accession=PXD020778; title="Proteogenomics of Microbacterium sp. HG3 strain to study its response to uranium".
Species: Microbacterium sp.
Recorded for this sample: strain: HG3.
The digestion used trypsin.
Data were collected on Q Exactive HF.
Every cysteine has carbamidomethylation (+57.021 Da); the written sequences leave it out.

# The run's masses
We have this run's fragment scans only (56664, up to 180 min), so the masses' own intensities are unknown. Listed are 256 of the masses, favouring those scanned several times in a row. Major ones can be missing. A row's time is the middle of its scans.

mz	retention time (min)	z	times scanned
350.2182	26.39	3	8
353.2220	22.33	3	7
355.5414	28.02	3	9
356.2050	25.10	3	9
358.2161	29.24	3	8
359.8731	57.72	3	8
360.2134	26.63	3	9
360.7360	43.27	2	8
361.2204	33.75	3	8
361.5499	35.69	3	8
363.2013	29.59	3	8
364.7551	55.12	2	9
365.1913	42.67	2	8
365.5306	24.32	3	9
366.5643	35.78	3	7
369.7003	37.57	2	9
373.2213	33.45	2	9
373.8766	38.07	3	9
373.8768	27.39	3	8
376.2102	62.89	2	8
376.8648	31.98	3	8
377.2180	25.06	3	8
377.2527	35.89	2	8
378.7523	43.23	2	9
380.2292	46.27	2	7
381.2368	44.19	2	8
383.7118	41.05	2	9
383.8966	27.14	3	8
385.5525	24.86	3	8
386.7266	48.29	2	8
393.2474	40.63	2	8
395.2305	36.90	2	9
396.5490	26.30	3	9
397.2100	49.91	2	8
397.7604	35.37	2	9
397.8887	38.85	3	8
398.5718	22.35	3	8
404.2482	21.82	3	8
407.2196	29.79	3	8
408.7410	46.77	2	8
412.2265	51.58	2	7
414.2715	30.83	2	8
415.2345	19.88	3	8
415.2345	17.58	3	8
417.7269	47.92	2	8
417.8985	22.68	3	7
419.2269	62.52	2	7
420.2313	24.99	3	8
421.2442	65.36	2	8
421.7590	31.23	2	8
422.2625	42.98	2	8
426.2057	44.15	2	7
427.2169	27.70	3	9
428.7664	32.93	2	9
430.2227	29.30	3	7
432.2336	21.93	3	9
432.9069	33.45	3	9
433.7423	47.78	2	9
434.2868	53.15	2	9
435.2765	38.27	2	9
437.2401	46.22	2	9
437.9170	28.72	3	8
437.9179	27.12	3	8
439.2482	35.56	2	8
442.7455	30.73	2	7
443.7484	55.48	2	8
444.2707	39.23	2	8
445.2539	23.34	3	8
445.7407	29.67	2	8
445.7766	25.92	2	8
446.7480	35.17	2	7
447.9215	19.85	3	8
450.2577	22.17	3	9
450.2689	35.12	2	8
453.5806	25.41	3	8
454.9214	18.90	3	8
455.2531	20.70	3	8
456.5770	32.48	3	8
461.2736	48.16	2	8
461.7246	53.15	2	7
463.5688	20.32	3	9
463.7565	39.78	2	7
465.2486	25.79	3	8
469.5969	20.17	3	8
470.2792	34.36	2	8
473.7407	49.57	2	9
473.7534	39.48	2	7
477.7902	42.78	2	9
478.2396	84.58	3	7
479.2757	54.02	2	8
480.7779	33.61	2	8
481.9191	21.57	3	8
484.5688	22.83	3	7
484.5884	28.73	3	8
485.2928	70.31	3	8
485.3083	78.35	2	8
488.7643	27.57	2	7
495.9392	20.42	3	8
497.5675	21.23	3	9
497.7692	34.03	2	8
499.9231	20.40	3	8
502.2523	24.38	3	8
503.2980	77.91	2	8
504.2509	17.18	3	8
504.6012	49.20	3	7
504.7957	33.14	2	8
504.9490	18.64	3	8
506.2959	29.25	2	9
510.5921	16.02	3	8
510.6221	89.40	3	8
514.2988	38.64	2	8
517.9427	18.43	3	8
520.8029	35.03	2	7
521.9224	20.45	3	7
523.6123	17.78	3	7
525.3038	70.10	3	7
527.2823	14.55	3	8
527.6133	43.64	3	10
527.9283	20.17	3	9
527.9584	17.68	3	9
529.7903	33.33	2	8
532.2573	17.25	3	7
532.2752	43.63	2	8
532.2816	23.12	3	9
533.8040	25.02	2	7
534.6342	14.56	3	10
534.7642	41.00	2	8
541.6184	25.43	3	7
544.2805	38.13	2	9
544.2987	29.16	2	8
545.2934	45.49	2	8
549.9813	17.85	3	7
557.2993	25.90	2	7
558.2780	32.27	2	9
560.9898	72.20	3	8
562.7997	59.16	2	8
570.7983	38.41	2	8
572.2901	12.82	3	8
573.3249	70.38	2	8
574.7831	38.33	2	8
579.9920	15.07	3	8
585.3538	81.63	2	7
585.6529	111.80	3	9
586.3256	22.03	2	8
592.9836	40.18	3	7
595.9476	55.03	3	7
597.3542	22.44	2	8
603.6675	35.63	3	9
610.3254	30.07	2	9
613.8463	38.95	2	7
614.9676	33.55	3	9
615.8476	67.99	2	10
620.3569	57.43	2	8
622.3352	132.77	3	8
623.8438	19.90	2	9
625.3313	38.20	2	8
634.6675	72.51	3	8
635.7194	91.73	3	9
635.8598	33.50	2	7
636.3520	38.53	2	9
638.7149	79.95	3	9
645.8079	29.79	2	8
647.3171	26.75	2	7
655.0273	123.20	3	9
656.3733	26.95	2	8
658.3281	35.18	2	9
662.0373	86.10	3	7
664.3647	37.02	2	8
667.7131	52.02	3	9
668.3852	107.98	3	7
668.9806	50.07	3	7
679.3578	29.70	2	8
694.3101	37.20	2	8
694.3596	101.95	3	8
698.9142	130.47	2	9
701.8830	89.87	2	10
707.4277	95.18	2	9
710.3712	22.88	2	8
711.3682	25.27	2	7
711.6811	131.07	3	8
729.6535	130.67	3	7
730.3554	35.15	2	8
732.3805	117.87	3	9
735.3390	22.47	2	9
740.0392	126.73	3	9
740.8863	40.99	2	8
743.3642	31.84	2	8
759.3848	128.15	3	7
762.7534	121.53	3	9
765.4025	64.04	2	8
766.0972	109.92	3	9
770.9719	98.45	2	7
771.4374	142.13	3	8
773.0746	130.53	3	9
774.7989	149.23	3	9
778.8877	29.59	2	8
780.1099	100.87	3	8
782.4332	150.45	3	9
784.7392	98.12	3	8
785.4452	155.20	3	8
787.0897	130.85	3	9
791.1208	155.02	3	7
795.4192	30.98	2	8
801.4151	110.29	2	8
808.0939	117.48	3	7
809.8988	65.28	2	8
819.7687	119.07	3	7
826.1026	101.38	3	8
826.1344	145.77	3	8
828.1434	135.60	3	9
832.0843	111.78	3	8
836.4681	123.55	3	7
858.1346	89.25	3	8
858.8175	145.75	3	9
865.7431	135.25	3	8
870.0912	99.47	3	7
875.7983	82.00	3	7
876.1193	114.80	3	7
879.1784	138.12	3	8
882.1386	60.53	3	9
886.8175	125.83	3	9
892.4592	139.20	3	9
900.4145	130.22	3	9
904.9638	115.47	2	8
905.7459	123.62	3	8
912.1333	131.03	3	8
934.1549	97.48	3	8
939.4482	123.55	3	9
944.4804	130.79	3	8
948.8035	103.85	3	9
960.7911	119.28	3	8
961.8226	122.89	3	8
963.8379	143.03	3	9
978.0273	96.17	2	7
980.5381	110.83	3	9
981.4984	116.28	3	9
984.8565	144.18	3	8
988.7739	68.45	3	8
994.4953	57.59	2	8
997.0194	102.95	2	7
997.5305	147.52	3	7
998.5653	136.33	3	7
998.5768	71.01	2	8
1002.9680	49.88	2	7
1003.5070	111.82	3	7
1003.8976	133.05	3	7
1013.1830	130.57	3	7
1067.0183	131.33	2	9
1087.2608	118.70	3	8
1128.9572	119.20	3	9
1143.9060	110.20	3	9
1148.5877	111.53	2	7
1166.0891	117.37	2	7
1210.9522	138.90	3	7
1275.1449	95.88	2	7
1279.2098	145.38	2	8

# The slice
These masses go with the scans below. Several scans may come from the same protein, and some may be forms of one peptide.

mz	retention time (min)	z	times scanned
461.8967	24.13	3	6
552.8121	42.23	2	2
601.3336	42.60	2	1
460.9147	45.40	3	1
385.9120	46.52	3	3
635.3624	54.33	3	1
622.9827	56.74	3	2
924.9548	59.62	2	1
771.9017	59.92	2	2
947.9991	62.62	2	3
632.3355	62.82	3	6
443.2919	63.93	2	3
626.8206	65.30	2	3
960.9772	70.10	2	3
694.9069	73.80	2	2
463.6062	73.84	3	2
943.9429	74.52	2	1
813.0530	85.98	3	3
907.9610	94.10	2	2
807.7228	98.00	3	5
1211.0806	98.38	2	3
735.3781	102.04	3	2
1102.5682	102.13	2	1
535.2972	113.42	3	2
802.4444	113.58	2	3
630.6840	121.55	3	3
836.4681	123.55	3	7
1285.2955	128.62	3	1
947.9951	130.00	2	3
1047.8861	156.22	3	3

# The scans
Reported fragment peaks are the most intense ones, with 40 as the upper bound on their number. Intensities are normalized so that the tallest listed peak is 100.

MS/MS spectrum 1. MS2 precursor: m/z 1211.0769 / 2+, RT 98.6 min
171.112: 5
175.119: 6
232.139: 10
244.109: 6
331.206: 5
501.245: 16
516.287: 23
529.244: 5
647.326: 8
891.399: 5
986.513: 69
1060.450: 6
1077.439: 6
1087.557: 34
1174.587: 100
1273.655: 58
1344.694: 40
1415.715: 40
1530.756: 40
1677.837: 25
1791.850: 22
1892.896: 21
Candidate: VADGWTNFDAAVSTPELMGQVGR
Confidence: very high
Competing matches: -
Protein: 50S ribosomal protein L1 (rplA, A0ACD4B4H9, Microbacterium maritypicum)
Identified fragments: 171.112: b_2, 175.119: y_1, 232.139: y_2, 244.109: internal-GW, 331.206: y_3, 501.245: a_5, 516.287: y_5, 529.244: b_5, 647.326: y_6, 891.399: b_8, 986.513: y_9, 1060.450: b_10-NH3, 1087.557: y_10, 1174.587: y_11, 1273.655: y_12, 1344.694: y_13, 1415.715: y_14, 1530.756: y_15, 1677.837: y_16, 1791.850: y_17, 1892.896: y_18

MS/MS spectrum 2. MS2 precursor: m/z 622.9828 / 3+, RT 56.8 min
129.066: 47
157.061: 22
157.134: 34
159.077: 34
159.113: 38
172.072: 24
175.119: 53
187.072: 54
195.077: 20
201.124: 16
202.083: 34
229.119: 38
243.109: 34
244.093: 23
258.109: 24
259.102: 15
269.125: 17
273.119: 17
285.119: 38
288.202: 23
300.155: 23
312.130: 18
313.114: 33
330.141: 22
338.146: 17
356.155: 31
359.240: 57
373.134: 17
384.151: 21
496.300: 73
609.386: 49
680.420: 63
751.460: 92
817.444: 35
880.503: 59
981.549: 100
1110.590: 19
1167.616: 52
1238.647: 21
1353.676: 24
Candidate: AGNSALDAGETEAALHALR
Confidence: very high
Competing matches: -
Identified fragments: 129.066: b_2, 159.077: internal-SA, 172.072: internal-GN, 175.119: y_1, 187.072: internal-DA, 201.124: internal-LD-CO, 202.083: internal-NS, 229.119: internal-LD, 243.109: b_3, 244.093: internal-DAG, 258.109: internal-AGE, 259.102: internal-GNS, 273.119: internal-NSA, 288.202: y_2, 300.155: internal-ALD, 312.130: b_4-H2O, 313.114: b_4-NH3, 330.141: b_4, 359.240: y_3, 373.134: internal-DAGE, 384.151: b_5-NH3, 496.300: y_4, 609.386: y_5, 680.420: y_6, 751.460: y_7, 880.503: y_8, 981.549: y_9, 1110.590: y_10, 1167.616: y_11, 1238.647: y_12, 1353.676: y_13

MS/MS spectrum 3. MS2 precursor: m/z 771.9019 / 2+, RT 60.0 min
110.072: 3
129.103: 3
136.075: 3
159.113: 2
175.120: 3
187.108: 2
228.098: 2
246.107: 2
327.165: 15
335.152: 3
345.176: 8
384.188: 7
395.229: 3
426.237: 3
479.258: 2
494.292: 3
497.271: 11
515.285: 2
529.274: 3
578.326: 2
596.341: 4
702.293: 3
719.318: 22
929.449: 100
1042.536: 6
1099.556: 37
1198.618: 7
Candidate: VSGTVGLPLPGTECR
Confidence: very high
Competing matches: -
Identified fragments: 159.113: a_2, 175.120: y_1, 187.108: b_2, 228.098: internal-SGT-H2O, 246.107: internal-SGT, 327.165: b_4-H2O, 335.152: y_2, 345.176: b_4, 426.237: b_5-H2O, 596.341: b_7-H2O, 702.293: y_6-NH3, 719.318: y_6, 929.449: y_8, 1042.536: y_9, 1099.556: y_10, 1198.618: y_11

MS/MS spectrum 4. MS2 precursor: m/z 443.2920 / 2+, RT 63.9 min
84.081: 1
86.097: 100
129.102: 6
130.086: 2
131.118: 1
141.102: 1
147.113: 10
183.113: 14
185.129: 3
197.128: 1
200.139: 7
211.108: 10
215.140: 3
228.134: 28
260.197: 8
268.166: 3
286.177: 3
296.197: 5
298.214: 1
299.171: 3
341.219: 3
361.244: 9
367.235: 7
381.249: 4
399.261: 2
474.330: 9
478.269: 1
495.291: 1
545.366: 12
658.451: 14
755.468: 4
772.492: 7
Candidate: LNLALTLK
Confidence: very high
Competing matches: -
Protein: Energy-dependent translational throttle protein EttA (ettA, A0ACD4B1E5, Microbacterium maritypicum)
Identified fragments: 84.081: immonium K-NH3, 86.097: immonium L/I, 129.102: y_1-H2O, 130.086: y_1-NH3, 147.113: y_1, 185.129: internal-LA, 197.128: internal-LT-H2O, 200.139: a_2, 211.108: b_2-NH3, 215.140: internal-LT, 228.134: b_2, 260.197: y_2, 268.166: internal-ALT-H2O, 286.177: internal-ALT, 298.214: internal-LAL, 299.171: internal-NLA, 341.219: b_3, 361.244: y_3, 399.261: internal-LALT, 474.330: y_4, 545.366: y_5, 658.451: y_6, 755.468: y_7-NH3, 772.492: y_7

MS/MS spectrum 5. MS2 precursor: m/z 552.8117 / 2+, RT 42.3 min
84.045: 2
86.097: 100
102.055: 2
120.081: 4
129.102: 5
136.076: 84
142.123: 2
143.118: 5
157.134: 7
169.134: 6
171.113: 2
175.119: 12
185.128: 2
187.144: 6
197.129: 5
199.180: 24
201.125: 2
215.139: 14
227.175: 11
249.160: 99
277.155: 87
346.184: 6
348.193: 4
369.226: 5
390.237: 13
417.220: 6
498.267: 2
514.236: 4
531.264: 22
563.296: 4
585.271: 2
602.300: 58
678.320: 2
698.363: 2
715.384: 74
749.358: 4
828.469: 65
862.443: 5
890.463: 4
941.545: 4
Candidate: YLIIANAGNR
Confidence: very high
Competing matches: -
Identified fragments: 86.097: immonium L/I, 136.076: immonium Y, 157.134: internal-IA-CO, 175.119: y_1, 185.128: internal-IA, 199.180: internal-LI-CO, 227.175: internal-LI, 249.160: a_2, 277.155: b_2, 346.184: y_3, 390.237: b_3, 417.220: y_4, 514.236: y_5-NH3, 531.264: y_5, 585.271: y_6-NH3, 602.300: y_6, 698.363: y_7-NH3, 715.384: y_7, 828.469: y_8, 941.545: y_9

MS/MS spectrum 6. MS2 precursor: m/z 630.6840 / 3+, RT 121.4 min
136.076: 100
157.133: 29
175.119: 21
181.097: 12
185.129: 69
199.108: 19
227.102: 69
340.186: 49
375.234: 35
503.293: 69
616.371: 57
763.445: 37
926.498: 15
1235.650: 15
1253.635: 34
Candidate: LALPELPTEYFIQSLR
Confidence: very high
Competing matches: -
Protein: Branched-chain amino acid aminotransferase (NMQ05_10025, A0ACD4B1Y8, Microbacterium maritypicum)
Identified fragments: 136.076: immonium Y, 157.133: a_2, 175.119: y_1, 181.097: internal-PT-H2O, 185.129: b_2, 199.108: internal-PT, 227.102: internal-PE, 340.186: internal-LPE, 375.234: y_3, 503.293: y_4, 616.371: y_5, 763.445: y_6, 926.498: y_7, 1235.650: y_10-H2O, 1253.635: y_10

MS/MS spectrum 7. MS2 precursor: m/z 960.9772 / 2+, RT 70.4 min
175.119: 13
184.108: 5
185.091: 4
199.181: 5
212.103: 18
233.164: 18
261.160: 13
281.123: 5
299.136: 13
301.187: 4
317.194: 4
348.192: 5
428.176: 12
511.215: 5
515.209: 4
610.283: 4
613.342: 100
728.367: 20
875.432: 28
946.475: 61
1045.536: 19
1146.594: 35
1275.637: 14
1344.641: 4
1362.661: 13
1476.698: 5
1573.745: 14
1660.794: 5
Candidate: FLSPNSETVAFDPAQAAR
Confidence: very high
Competing matches: -
Identified fragments: 175.119: y_1, 184.108: internal-PN-CO, 185.091: internal-SP, 212.103: internal-PN, 233.164: a_2, 261.160: b_2, 281.123: internal-SPN-H2O, 299.136: internal-SPN, 317.194: y_3, 348.192: b_3, 428.176: internal-PNSE, 613.342: y_6, 728.367: y_7, 875.432: y_8, 946.475: y_9, 1045.536: y_10, 1146.594: y_11, 1275.637: y_12, 1344.641: y_13-H2O, 1362.661: y_13, 1476.698: b_14, 1573.745: y_15, 1660.794: y_16

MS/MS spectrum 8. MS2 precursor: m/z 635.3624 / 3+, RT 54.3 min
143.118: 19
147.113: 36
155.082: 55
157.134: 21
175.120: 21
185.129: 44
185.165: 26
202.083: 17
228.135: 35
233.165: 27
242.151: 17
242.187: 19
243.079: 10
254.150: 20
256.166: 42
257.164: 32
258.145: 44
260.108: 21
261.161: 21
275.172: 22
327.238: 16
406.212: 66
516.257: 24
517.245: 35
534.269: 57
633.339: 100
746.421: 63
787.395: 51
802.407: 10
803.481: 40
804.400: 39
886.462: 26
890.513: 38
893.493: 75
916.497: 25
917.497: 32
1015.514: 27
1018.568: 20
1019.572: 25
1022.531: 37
Candidate: unassigned

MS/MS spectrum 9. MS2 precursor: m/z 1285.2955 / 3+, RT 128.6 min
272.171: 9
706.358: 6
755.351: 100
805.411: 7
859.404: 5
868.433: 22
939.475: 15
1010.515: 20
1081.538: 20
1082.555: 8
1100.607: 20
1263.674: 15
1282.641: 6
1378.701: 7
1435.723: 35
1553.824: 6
Candidate: GMLLDADDPDTHGVGSFFQNAIVTATVAAALPPECPR
Confidence: low
Competing matches: -
Identified fragments: 272.171: y_2, 755.351: y_6, 868.433: y_7, 939.475: y_8, 1010.515: y_9, 1081.538: y_10, 1263.674: y_12-H2O, 1435.723: y_14-H2O

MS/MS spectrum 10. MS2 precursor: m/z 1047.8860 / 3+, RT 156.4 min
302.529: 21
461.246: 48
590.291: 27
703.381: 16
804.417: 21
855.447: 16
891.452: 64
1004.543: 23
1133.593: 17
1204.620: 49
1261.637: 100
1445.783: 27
Candidate: TAEQSVAQAAQLVQAVTALGAELSTLEAQSR
Confidence: high
Competing matches: -
Identified fragments: 461.246: y_4, 590.291: y_5, 703.381: y_6, 804.417: y_7, 891.452: y_8, 1004.543: y_9, 1133.593: y_10, 1204.620: y_11, 1261.637: y_12, 1445.783: y_14

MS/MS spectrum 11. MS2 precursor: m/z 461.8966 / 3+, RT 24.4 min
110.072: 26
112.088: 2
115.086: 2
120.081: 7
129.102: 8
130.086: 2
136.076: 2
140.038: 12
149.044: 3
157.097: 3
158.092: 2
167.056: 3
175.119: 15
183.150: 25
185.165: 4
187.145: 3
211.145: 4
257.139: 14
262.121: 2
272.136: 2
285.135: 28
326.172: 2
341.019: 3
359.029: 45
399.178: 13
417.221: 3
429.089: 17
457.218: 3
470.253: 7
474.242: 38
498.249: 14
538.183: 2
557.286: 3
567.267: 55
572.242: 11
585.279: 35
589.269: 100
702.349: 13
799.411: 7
Candidate: HFGGVSPIN(deam)GQNR
Confidence: very high
Competing matches: -
Protein: Coproporphyrin III ferrochelatase (cpfC, A0AAJ6AQV1, Microbacterium maritypicum)
Identified fragments: 110.072: immonium H, 112.088: immonium R-NH3, 120.081: immonium F, 129.102: internal-GV-CO, 157.097: internal-GV, 158.092: y_1-NH3, 175.119: y_1, 183.150: internal-PI-CO, 211.145: internal-PI, 257.139: a_2, 262.121: internal-FGG, 272.136: y_2-NH3, 285.135: b_2, 326.172: internal-PIN(deam), 399.178: b_4, 417.221: y_3, 457.218: y_4-NH3, 470.253: a_5, 474.242: y_4, 498.249: b_5, 557.286: a_6, 567.267: b_6-H2O, 572.242: y_5-NH3, 585.279: b_6, 589.269: y_5, 702.349: y_6, 799.411: y_7

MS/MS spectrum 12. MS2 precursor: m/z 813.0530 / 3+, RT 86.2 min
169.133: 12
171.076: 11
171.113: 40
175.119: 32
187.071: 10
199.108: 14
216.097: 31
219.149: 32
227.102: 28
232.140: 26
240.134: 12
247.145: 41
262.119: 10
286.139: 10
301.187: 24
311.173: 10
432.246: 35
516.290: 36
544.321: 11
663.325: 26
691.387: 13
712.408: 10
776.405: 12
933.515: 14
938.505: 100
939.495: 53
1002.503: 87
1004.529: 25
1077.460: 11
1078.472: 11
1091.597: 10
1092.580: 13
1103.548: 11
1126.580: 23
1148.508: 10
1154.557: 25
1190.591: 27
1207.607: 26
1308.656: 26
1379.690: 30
Compared with scan 1, this peptide measures about 16.00 Da heavier. The peaks in common include that scan's b_2, y_1, y_2 and y_5. Shifted by that mass: scan 1's y_6 to 663.325, y_9 to 1002.503, y_10 to 1103.548, y_11 to 1190.591.
Candidate: VADGWTNFDAAVSTPELM(ox)GQVGR
Confidence: very high
Competing matches: -
Protein: 50S ribosomal protein L1 (rplA, A0ACD4B4H9, Microbacterium maritypicum)
Identified fragments: 171.113: b_2, 175.119: y_1, 232.140: y_2, 286.139: b_3, 516.290: y_5, 663.325: y_6, 712.408: y_7-CH4SO, 776.405: y_7, 938.505: y_9-CH4SO, 1002.503: y_9, 1077.460: b_10, 1078.472: b_10 M+1, 1103.548: y_10, 1126.580: y_11-CH4SO, 1148.508: b_11, 1190.591: y_11

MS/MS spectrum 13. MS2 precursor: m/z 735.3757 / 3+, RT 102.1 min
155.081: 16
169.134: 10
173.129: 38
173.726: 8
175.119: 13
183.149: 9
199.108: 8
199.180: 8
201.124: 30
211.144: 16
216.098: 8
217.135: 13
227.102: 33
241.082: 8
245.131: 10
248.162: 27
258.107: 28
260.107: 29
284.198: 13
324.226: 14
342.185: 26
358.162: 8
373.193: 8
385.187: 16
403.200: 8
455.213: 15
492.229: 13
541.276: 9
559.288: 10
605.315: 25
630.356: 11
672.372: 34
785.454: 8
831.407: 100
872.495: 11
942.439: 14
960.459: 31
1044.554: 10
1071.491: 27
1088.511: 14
Candidate: LSPGFTVGILMQEPELDETK
Confidence: high
Competing matches: -
Protein: Energy-dependent translational throttle protein EttA (ettA, A0ACD4B1E5, Microbacterium maritypicum)
Identified fragments: 155.081: internal-PG, 173.129: a_2, 199.108: internal-EP-CO, 201.124: b_2, 217.135: internal-LM-CO, 227.102: internal-EP, 245.131: internal-LM, 248.162: y_2, 258.107: internal-QE, 260.107: internal-MQ, 284.198: internal-GIL, 358.162: internal-ELD, 373.193: internal-LMQ, 403.200: internal-PGFT, 455.213: internal-PELD, 492.229: y_4, 559.288: internal-PGFTVG, 605.315: y_5, 831.407: y_7, 872.495: b_9, 942.439: y_8-H2O, 960.459: y_8, 1071.491: y_9-NH3, 1088.511: y_9

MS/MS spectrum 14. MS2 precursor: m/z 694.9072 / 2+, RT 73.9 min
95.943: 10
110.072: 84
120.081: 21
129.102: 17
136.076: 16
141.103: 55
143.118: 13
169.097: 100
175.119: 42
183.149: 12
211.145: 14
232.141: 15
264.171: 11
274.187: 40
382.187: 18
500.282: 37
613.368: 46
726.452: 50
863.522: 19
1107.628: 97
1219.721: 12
Candidate: APIPFHLLPEVR
Confidence: very high
Competing matches: -
Protein: Alpha-hydroxy-acid oxidizing protein (NMQ05_13940, A0ACD4B3F7, Microbacterium maritypicum)
Identified fragments: 110.072: immonium H, 120.081: immonium F, 141.103: a_2, 169.097: b_2, 175.119: y_1, 183.149: internal-PI-CO, 211.145: internal-PI, 264.171: b_3-H2O, 274.187: y_2, 382.187: internal-PFH, 500.282: y_4, 613.368: y_5, 726.452: y_6, 1107.628: y_9

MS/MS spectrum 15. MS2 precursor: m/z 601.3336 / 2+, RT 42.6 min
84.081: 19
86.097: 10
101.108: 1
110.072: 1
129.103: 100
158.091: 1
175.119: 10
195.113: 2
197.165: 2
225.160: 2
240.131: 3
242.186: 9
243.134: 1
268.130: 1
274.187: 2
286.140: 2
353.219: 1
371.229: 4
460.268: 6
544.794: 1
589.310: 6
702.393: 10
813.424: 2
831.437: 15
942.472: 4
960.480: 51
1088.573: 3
Candidate: LKEELEWVR
Confidence: very high
Competing matches: -
Protein: Energy-dependent translational throttle protein EttA (ettA, A0ACD4B1E5, Microbacterium maritypicum)
Identified fragments: 84.081: immonium K-NH3, 86.097: immonium L/I, 101.108: immonium K, 158.091: y_1-NH3, 175.119: y_1, 225.160: b_2-NH3, 242.186: b_2, 243.134: internal-EL, 274.187: y_2, 353.219: b_3-H2O, 371.229: b_3, 460.268: y_3, 544.794: y_8++, 589.310: y_4, 702.393: y_5, 813.424: y_6-H2O, 831.437: y_6, 942.472: y_7-H2O, 960.480: y_7, 1088.573: y_8

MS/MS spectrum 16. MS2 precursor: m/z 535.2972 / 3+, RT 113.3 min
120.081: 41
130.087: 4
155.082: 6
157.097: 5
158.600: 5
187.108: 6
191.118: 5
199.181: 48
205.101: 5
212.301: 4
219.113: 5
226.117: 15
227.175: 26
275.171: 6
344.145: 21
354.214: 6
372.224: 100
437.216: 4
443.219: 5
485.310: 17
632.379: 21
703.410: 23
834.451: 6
Candidate: LILDDVTMAFLPGAK
Confidence: very high
Competing matches: -
Protein: Energy-dependent translational throttle protein EttA (ettA, A0ACD4B1E5, Microbacterium maritypicum)
Identified fragments: 120.081: immonium F, 130.087: y_1-NH3, 155.082: internal-PG, 191.118: internal-AF-CO, 199.181: a_2, 219.113: internal-AF, 226.117: internal-PGA, 227.175: b_2, 275.171: y_3, 344.145: internal-LDD, 354.214: y_4-H2O, 372.224: y_4, 485.310: y_5, 632.379: y_6, 703.410: y_7, 834.451: y_8

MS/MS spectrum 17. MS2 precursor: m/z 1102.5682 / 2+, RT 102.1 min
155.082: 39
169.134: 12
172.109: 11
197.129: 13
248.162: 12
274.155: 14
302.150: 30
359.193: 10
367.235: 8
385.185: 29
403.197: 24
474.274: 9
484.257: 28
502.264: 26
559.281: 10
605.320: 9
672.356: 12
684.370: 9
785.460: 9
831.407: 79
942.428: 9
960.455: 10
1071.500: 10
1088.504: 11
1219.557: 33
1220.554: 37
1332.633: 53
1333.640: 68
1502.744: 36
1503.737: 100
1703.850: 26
Same neutral mass as scan 13, in a different charge state and at about the same time. Shared peaks include that scan's y_2, y_5, y_7, y_8 and y_9.
Candidate: LSPGFTVGILMQEPELDETK
Confidence: high
Competing matches: -
Protein: Energy-dependent translational throttle protein EttA (ettA, A0ACD4B1E5, Microbacterium maritypicum)
Identified fragments: 155.082: internal-PG, 248.162: y_2, 302.150: internal-PGF, 359.193: y_3-H2O, 403.197: internal-PGFT, 474.274: a_5, 484.257: b_5-H2O, 502.264: b_5, 605.320: y_5, 684.370: b_7-H2O, 831.407: y_7, 942.428: y_8-H2O, 960.455: y_8, 1071.500: y_9-NH3, 1088.504: y_9, 1219.557: y_10, 1220.554: y_10 M+1, 1332.633: y_11, 1333.640: y_11 M+1, 1502.744: y_13

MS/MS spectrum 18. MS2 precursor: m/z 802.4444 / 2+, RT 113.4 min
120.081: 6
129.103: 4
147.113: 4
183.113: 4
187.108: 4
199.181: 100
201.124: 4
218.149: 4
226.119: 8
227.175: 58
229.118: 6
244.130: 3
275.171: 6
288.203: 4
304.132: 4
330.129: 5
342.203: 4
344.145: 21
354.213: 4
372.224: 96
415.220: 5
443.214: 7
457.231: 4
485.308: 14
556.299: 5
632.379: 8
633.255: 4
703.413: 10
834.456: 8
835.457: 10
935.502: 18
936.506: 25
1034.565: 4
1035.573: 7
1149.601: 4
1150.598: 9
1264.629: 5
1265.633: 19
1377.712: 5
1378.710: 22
Same neutral mass as scan 16, at another charge and at about the same time. Shared peaks include scan 16's b_2, y_3, y_4, y_5, y_6, y_7 and y_8.
Candidate: LILDDVTMAFLPGAK
Confidence: very high
Competing matches: -
Protein: Energy-dependent translational throttle protein EttA (ettA, A0ACD4B1E5, Microbacterium maritypicum)
Identified fragments: 120.081: immonium F, 129.103: y_1-H2O, 147.113: y_1, 199.181: a_2, 201.124: y_2-NH3, 218.149: y_2, 226.119: internal-PGA, 227.175: b_2, 229.118: internal-LD, 275.171: y_3, 304.132: internal-TMA, 330.129: internal-DDV, 342.203: internal-ILD, 344.145: internal-LDD, 354.213: y_4-H2O, 372.224: y_4, 443.214: internal-LDDV, 457.231: internal-ILDD, 485.308: y_5, 632.379: y_6, 703.413: y_7, 834.456: y_8, 935.502: y_9, 1034.565: y_10, 1149.601: y_11, 1264.629: y_12, 1377.712: y_13

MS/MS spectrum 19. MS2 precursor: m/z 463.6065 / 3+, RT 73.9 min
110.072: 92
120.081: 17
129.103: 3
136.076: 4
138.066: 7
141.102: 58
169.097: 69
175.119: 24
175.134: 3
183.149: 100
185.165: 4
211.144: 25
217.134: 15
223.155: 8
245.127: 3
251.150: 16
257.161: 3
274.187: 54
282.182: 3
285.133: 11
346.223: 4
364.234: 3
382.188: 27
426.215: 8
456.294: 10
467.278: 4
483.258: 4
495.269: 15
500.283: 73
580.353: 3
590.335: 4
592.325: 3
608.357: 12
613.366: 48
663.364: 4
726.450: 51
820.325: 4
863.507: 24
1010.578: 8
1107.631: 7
Same neutral mass as scan 14, at another charge and at about the same time. Recurring here: that scan's b_2, y_1, y_2, y_4, y_5, y_6 and y_9.
Candidate: APIPFHLLPEVR
Confidence: very high
Competing matches: -
Protein: Alpha-hydroxy-acid oxidizing protein (NMQ05_13940, A0ACD4B3F7, Microbacterium maritypicum)
Identified fragments: 110.072: immonium H, 120.081: immonium F, 141.102: a_2, 169.097: b_2, 175.119: y_1, 183.149: internal-PI-CO, 211.144: internal-PI, 217.134: internal-PF-CO, 223.155: internal-HL-CO, 245.127: internal-PF, 251.150: internal-HL, 257.161: y_2-NH3, 274.187: y_2, 282.182: b_3, 285.133: internal-FH, 364.234: internal-HLL, 382.188: internal-PFH, 483.258: y_4-NH3, 495.269: internal-IPFH, 500.283: y_4, 592.325: internal-PIPFH, 608.357: internal-PFHLL, 613.366: y_5, 663.364: b_6, 726.450: y_6, 863.507: y_7, 1010.578: y_8, 1107.631: y_9

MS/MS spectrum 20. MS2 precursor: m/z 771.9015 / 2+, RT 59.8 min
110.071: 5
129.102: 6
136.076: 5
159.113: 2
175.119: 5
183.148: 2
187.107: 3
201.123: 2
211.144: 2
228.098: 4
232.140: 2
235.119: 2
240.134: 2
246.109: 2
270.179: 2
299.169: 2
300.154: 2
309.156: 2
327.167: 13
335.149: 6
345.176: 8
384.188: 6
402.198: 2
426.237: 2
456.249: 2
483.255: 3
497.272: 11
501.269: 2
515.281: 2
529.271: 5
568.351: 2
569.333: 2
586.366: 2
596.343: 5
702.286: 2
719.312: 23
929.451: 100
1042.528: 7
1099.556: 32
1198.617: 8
The same precursor as scan 3 and at about the same time. Recurring here: scan 3's b_4, y_1, y_2, y_6, y_8, y_9, y_10 and y_11.
Candidate: VSGTVGLPLPGTECR
Confidence: very high
Competing matches: -
Identified fragments: 159.113: a_2, 175.119: y_1, 183.148: internal-LP-CO, 187.107: b_2, 201.123: internal-TV, 211.144: internal-LP, 228.098: internal-SGT-H2O, 246.109: internal-SGT, 270.179: internal-VGL, 327.167: b_4-H2O, 335.149: y_2, 345.176: b_4, 426.237: b_5-H2O, 483.255: b_6-H2O, 501.269: b_6, 596.343: b_7-H2O, 702.286: y_6-NH3, 719.312: y_6, 929.451: y_8, 1042.528: y_9, 1099.556: y_10, 1198.617: y_11

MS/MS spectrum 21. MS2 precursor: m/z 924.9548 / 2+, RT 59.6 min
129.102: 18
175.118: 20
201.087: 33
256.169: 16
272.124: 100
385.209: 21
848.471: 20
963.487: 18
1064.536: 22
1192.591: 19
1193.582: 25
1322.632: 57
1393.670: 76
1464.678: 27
Candidate: AEALAAEETDAGSVLSSAR with an M+1 precursor
Confidence: high
Competing matches: -
Identified fragments: 175.118: y_1, 201.087: b_2, 272.124: b_3, 385.209: b_4, 1192.591: y_12

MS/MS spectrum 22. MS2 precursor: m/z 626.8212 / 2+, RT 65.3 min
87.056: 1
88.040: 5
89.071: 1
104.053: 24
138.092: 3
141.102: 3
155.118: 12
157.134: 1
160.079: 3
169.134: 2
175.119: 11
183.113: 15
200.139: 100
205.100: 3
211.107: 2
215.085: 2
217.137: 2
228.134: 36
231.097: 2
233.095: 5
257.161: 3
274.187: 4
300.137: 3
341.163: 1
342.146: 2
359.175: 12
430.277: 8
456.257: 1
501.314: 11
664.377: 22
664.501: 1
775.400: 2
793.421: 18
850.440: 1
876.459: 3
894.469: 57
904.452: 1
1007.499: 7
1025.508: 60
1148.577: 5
Candidate: NLMTEYAGVVR
Confidence: very high
Competing matches: -
Identified fragments: 87.056: a_1, 104.053: immonium M, 175.119: y_1, 200.139: a_2, 205.100: internal-MT-CO, 211.107: b_2-NH3, 215.085: internal-MT-H2O, 228.134: b_2, 231.097: internal-TE, 233.095: internal-MT, 257.161: y_2-NH3, 274.187: y_2, 341.163: b_3-H2O, 342.146: b_3-NH3, 359.175: b_3, 430.277: y_4, 501.314: y_5, 664.377: y_6, 793.421: y_7, 876.459: y_8-H2O, 894.469: y_8, 1007.499: y_9-H2O, 1025.508: y_9

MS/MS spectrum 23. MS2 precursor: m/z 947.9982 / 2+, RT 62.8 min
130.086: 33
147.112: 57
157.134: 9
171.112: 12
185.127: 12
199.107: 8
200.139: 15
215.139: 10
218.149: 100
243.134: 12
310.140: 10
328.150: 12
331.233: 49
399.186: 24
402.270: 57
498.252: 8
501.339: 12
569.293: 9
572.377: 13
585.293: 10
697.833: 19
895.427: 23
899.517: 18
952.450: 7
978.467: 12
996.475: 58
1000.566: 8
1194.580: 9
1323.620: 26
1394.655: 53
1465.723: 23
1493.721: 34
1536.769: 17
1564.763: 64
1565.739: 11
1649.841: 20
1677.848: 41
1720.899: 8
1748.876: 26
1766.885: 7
Candidate: IEADRFYTPTEAVALAK
Confidence: very high
Competing matches: -
Protein: 50S ribosomal protein L1 (rplA, A0ACD4B4H9, Microbacterium maritypicum)
Identified fragments: 130.086: y_1-NH3, 147.112: y_1, 157.134: internal-AL-CO, 171.112: internal-AV, 185.127: internal-AL, 199.107: internal-TP, 200.139: y_2-H2O, 215.139: a_2, 218.149: y_2, 243.134: b_2, 310.140: internal-PTE-H2O, 328.150: internal-PTE, 331.233: y_3, 399.186: internal-PTEA, 402.270: y_4, 498.252: internal-PTEAV, 501.339: y_5, 569.293: internal-PTEAVA, 572.377: y_6, 585.293: b_5, 697.833: b_12++, 895.427: b_7, 899.517: y_9, 978.467: b_8-H2O, 996.475: b_8, 1000.566: y_10, 1194.580: b_10, 1323.620: b_11, 1394.655: b_12, 1465.723: a_13, 1493.721: b_13, 1536.769: a_14, 1564.763: b_14, 1649.841: a_15, 1677.848: b_15, 1748.876: b_16

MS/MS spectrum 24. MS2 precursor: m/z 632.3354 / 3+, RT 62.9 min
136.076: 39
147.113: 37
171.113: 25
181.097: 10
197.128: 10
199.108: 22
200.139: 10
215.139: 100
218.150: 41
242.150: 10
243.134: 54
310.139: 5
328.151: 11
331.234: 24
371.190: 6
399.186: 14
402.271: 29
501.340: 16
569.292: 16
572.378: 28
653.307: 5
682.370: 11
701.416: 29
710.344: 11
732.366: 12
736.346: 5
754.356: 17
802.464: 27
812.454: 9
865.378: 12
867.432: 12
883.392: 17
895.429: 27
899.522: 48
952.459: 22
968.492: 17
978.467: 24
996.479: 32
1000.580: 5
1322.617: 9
Same neutral mass as scan 23, at another charge and at about the same time. Recurring here: that scan's b_8, y_1, y_2, y_3, y_4, y_5, y_6 and y_9.
Candidate: IEADRFYTPTEAVALAK
Confidence: very high
Competing matches: -
Protein: 50S ribosomal protein L1 (rplA, A0ACD4B4H9, Microbacterium maritypicum)
Identified fragments: 136.076: immonium Y, 147.113: y_1, 171.113: internal-AV, 181.097: internal-TP-H2O, 199.108: internal-TP, 200.139: y_2-H2O, 215.139: a_2, 218.150: y_2, 242.150: internal-AVA, 243.134: b_2, 310.139: internal-PTE-H2O, 328.151: internal-PTE, 331.234: y_3, 371.190: internal-EAVA, 399.186: internal-PTEA, 402.271: y_4, 501.340: y_5, 569.292: internal-PTEAVA, 572.378: y_6, 653.307: b_11-H2O++, 701.416: y_7, 732.366: b_6, 802.464: y_8, 867.432: a_7, 895.429: b_7, 899.522: y_9, 978.467: b_8-H2O, 996.479: b_8

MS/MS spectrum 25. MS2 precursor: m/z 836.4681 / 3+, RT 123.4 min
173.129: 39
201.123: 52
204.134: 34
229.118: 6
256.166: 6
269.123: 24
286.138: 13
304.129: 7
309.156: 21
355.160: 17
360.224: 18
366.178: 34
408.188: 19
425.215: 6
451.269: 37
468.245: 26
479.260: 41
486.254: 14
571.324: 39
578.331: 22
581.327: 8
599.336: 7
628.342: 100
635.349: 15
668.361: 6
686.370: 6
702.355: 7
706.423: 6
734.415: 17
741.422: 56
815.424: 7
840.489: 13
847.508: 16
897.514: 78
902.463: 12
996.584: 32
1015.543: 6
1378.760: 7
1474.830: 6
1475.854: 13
Candidate: SLIDGLSFSLPPNGIVGVIGPNGVGK
Confidence: very high
Competing matches: -
Protein: Energy-dependent translational throttle protein EttA (ettA, A0ACD4B1E5, Microbacterium maritypicum)
Identified fragments: 173.129: a_2, 201.123: b_2, 204.134: y_2, 229.118: internal-ID, 256.166: internal-VGV, 269.123: internal-PNG, 286.138: internal-IDG, 309.156: internal-PPN, 360.224: y_4, 366.178: internal-PPNG, 425.215: internal-PNGVG, 468.245: b_5-H2O, 479.260: internal-PPNGI, 486.254: b_5, 571.324: y_6, 578.331: internal-PPNGIV, 581.327: b_6-H2O, 599.336: b_6, 628.342: y_7, 668.361: b_7-H2O, 686.370: b_7, 741.422: y_8, 815.424: b_8-H2O, 840.489: y_9, 897.514: y_10, 902.463: b_9-H2O, 996.584: y_11, 1015.543: b_10-H2O, 1474.830: y_16

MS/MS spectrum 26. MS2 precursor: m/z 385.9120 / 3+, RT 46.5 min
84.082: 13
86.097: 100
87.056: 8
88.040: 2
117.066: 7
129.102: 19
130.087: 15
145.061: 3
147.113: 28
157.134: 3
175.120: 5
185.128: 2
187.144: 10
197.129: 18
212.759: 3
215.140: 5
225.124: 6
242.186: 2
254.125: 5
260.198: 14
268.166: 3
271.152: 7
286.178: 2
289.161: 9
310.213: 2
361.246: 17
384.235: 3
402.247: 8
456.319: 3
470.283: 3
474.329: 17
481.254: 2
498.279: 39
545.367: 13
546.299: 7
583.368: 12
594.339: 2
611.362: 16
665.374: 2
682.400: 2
Against scan 4, the neutral mass is about 270.14 Da heavier. Shared peaks include scan 4's y_1, y_2, y_3, y_4 and y_5. Shifted by that mass: scan 4's b_2 to 498.279 (b_4 here), b_3 to 611.362 (b_5 here).
Candidate: NRLNLALTLK
Confidence: very high
Competing matches: -
Protein: Energy-dependent translational throttle protein EttA (ettA, A0ACD4B1E5, Microbacterium maritypicum)
Identified fragments: 84.082: immonium K-NH3, 86.097: immonium L/I, 87.056: a_1, 129.102: y_1-H2O, 130.087: y_1-NH3, 147.113: y_1, 157.134: internal-LA-CO, 185.128: internal-LA, 187.144: internal-LT-CO, 197.129: internal-LT-H2O, 215.140: internal-LT, 242.186: y_2-H2O, 254.125: b_2-NH3, 260.198: y_2, 268.166: internal-ALT-H2O, 271.152: b_2, 286.178: internal-ALT, 361.246: y_3, 384.235: b_3, 456.319: y_4-H2O, 470.283: a_4, 474.329: y_4, 481.254: b_4-NH3, 498.279: b_4, 545.367: y_5, 583.368: a_5, 594.339: b_5-NH3, 611.362: b_5, 665.374: b_6-NH3, 682.400: b_6

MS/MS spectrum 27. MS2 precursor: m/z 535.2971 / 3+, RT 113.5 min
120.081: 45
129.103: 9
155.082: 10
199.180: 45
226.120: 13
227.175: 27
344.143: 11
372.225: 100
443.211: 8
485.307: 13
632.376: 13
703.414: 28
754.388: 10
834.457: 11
The same precursor as scan 16 and at about the same time. The peaks in common include scan 16's b_2, y_4, y_5, y_6, y_7 and y_8.
Candidate: LILDDVTMAFLPGAK
Confidence: high
Competing matches: -
Protein: Energy-dependent translational throttle protein EttA (ettA, A0ACD4B1E5, Microbacterium maritypicum)
Identified fragments: 120.081: immonium F, 129.103: y_1-H2O, 155.082: internal-PG, 199.180: a_2, 226.120: internal-PGA, 227.175: b_2, 344.143: internal-LDD, 372.225: y_4, 443.211: internal-LDDV, 485.307: y_5, 632.376: y_6, 703.414: y_7, 834.457: y_8

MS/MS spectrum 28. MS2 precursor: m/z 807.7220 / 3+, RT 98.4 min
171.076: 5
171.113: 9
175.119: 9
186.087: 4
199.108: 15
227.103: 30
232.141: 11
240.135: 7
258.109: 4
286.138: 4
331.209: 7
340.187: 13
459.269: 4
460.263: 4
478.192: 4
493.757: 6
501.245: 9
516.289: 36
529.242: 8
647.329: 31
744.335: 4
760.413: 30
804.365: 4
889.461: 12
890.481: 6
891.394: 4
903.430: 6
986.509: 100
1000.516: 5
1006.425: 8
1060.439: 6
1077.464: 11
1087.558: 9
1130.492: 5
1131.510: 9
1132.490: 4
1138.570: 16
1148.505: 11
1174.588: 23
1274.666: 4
Same neutral mass as scan 1, at another charge and at about the same time. Recurring here: that scan's y_1, y_2, y_3, y_5, y_6, y_9, y_10 and y_11.
Candidate: VADGWTNFDAAVSTPELMGQVGR
Confidence: very high
Competing matches: -
Protein: 50S ribosomal protein L1 (rplA, A0ACD4B4H9, Microbacterium maritypicum)
Identified fragments: 171.113: b_2, 175.119: y_1, 186.087: internal-GQ, 199.108: internal-TP, 227.103: internal-PE, 232.141: y_2, 258.109: internal-DAA, 286.138: b_3, 331.209: y_3, 340.187: internal-PEL, 459.269: y_4, 478.192: internal-TNFD, 493.757: y_9++, 501.245: a_5, 516.289: y_5, 529.242: b_5, 647.329: y_6, 744.335: b_7, 760.413: y_7, 889.461: y_8, 891.394: b_8, 986.509: y_9, 1006.425: b_9, 1060.439: b_10-NH3, 1077.464: b_10, 1087.558: y_10, 1130.492: b_11-H2O, 1148.505: b_11, 1174.588: y_11

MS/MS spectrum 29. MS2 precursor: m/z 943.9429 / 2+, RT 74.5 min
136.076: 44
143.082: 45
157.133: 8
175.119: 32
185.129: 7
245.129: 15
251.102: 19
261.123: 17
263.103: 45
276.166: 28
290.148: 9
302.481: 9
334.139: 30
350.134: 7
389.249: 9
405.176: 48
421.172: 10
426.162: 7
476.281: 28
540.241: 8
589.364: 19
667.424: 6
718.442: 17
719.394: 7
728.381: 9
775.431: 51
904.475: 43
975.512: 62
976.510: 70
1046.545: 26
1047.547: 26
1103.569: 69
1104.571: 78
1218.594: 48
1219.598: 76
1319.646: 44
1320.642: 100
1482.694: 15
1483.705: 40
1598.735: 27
Candidate: AAFDYTDGAAEGELSLTR
Confidence: very high
Competing matches: -
Protein: Alpha-hydroxy-acid oxidizing protein (NMQ05_13940, A0ACD4B3F7, Microbacterium maritypicum)
Identified fragments: 136.076: immonium Y, 143.082: b_2, 175.119: y_1, 263.103: internal-FD, 276.166: y_2, 290.148: b_3, 334.139: internal-AFD, 389.249: y_3, 405.176: b_4, 476.281: y_4, 589.364: y_5, 775.431: y_7, 904.475: y_8, 975.512: y_9, 976.510: y_9 M+1, 1046.545: y_10, 1047.547: y_10 M+1, 1103.569: y_11, 1104.571: y_11 M+1, 1218.594: y_12, 1319.646: y_13, 1482.694: y_14

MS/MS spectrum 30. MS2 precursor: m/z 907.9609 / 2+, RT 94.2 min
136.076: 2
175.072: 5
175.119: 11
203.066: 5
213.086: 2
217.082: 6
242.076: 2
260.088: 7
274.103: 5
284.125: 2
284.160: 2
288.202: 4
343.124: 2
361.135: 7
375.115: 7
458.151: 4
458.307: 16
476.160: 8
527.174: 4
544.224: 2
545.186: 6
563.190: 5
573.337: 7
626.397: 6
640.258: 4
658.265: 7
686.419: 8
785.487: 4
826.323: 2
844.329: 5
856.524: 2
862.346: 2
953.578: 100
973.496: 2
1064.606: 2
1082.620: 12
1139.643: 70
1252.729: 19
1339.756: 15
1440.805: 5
Candidate: DSGDTSLGEPAVLDAVIR
Confidence: very high
Competing matches: -
Identified fragments: 175.072: a_2, 175.119: y_1, 203.066: b_2, 217.082: internal-DT, 242.076: b_3-H2O, 260.088: b_3, 274.103: internal-GDT, 284.125: internal-GEP, 288.202: y_2, 361.135: internal-SGDT, 375.115: b_4, 458.151: b_5-H2O, 458.307: y_4, 476.160: b_5, 545.186: b_6-H2O, 563.190: b_6, 573.337: y_5, 658.265: b_7-H2O, 686.419: y_6, 785.487: y_7, 844.329: b_9-H2O, 856.524: y_8, 862.346: b_9, 953.578: y_9, 1064.606: y_10-H2O, 1082.620: y_10, 1139.643: y_11, 1252.729: y_12, 1339.756: y_13, 1440.805: y_14

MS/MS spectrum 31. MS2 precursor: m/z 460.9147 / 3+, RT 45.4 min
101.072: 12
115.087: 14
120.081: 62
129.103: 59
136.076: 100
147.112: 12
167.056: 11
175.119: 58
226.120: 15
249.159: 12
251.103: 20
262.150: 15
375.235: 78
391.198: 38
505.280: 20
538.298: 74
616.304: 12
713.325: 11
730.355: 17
Candidate: KFDPQNLYISR
Confidence: very high
Competing matches: -
Identified fragments: 101.072: immonium Q, 120.081: immonium F, 136.076: immonium Y, 175.119: y_1, 226.120: internal-PQ, 262.150: y_2, 375.235: y_3, 391.198: b_3, 538.298: y_4, 616.304: b_5, 713.325: b_6-NH3, 730.355: b_6

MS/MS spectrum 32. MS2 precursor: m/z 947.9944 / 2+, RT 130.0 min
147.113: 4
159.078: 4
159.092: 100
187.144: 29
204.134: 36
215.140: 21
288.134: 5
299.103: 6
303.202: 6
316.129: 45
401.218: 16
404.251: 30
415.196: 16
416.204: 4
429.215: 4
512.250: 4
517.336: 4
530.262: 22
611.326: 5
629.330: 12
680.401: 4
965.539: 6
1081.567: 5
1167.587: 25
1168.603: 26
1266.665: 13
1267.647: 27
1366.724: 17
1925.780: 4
Candidate: TLWEVVSDGLDYITVGK
Confidence: very high
Competing matches: -
Protein: Energy-dependent translational throttle protein EttA (ettA, A0ACD4B1E5, Microbacterium maritypicum)
Identified fragments: 147.113: y_1, 159.092: immonium W, 187.144: a_2, 204.134: y_2, 215.140: b_2, 288.134: internal-WE-CO, 303.202: y_3, 316.129: internal-WE, 401.218: b_3, 404.251: y_4, 415.196: internal-WEV, 429.215: internal-LWE, 512.250: b_4-H2O, 517.336: y_5, 530.262: b_4, 611.326: b_5-H2O, 629.330: b_5, 680.401: y_6, 965.539: y_9, 1167.587: y_11, 1266.665: y_12

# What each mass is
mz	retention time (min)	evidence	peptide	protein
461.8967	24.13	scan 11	HFGGVSPIN(deam)GQNR	cpfC
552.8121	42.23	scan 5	YLIIANAGNR	-
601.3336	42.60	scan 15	LKEELEWVR	ettA
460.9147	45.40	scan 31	KFDPQNLYISR	-
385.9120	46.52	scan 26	NRLNLALTLK	ettA
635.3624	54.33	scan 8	unassigned	-
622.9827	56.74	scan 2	AGNSALDAGETEAALHALR	-
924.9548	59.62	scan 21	AEALAAEETDAGSVLSSAR with an M+1 precursor	-
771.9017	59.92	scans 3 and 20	VSGTVGLPLPGTECR	-
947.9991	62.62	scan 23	IEADRFYTPTEAVALAK	rplA
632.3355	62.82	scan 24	IEADRFYTPTEAVALAK	rplA
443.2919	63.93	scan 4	LNLALTLK	ettA
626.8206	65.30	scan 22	NLMTEYAGVVR	-
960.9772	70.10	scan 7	FLSPNSETVAFDPAQAAR	-
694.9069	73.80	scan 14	APIPFHLLPEVR	Alpha-hydroxy-acid oxidizing protein (A0ACD4B3F7)
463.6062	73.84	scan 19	APIPFHLLPEVR	Alpha-hydroxy-acid oxidizing protein (A0ACD4B3F7)
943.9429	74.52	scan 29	AAFDYTDGAAEGELSLTR	Alpha-hydroxy-acid oxidizing protein (A0ACD4B3F7)
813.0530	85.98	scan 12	VADGWTNFDAAVSTPELM(ox)GQVGR	rplA
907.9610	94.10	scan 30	DSGDTSLGEPAVLDAVIR	-
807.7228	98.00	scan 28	VADGWTNFDAAVSTPELMGQVGR	rplA
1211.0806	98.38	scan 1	VADGWTNFDAAVSTPELMGQVGR	rplA
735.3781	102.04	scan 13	LSPGFTVGILMQEPELDETK	ettA
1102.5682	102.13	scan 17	LSPGFTVGILMQEPELDETK	ettA
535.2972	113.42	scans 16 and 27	LILDDVTMAFLPGAK	ettA
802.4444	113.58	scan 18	LILDDVTMAFLPGAK	ettA
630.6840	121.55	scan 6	LALPELPTEYFIQSLR	Branched-chain amino acid aminotransferase (A0ACD4B1Y8)
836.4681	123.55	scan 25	SLIDGLSFSLPPNGIVGVIGPNGVGK	ettA
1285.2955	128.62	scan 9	GMLLDADDPDTHGVGSFFQNAIVTATVAAALPPECPR (uncertain)	-
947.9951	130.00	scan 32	TLWEVVSDGLDYITVGK	ettA
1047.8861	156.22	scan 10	TAEQSVAQAAQLVQAVTALGAELSTLEAQSR	-

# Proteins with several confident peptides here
- Scans 1, 12, 23, 24 and 28: 2 peptides of 50S ribosomal protein L1 (rplA, A0ACD4B4H9, Microbacterium maritypicum). These scans cover residues 15-31 and 104-126 of its 229 residues.
- Scans 4, 13, 15, 16, 17, 18, 25, 26, 27 and 32: 7 peptides of Energy-dependent translational throttle protein EttA (ettA, A0ACD4B1E5, Microbacterium maritypicum). These scans cover residues 19-33, 64-83, 267-275, 336-361, 402-418 and 450-459 of its 559 residues.
- Scans 14, 19 and 29: 2 peptides of Alpha-hydroxy-acid oxidizing protein (NMQ05_13940, A0ACD4B3F7, Microbacterium maritypicum). These scans cover residues 50-67 and 308-319 of its 419 residues.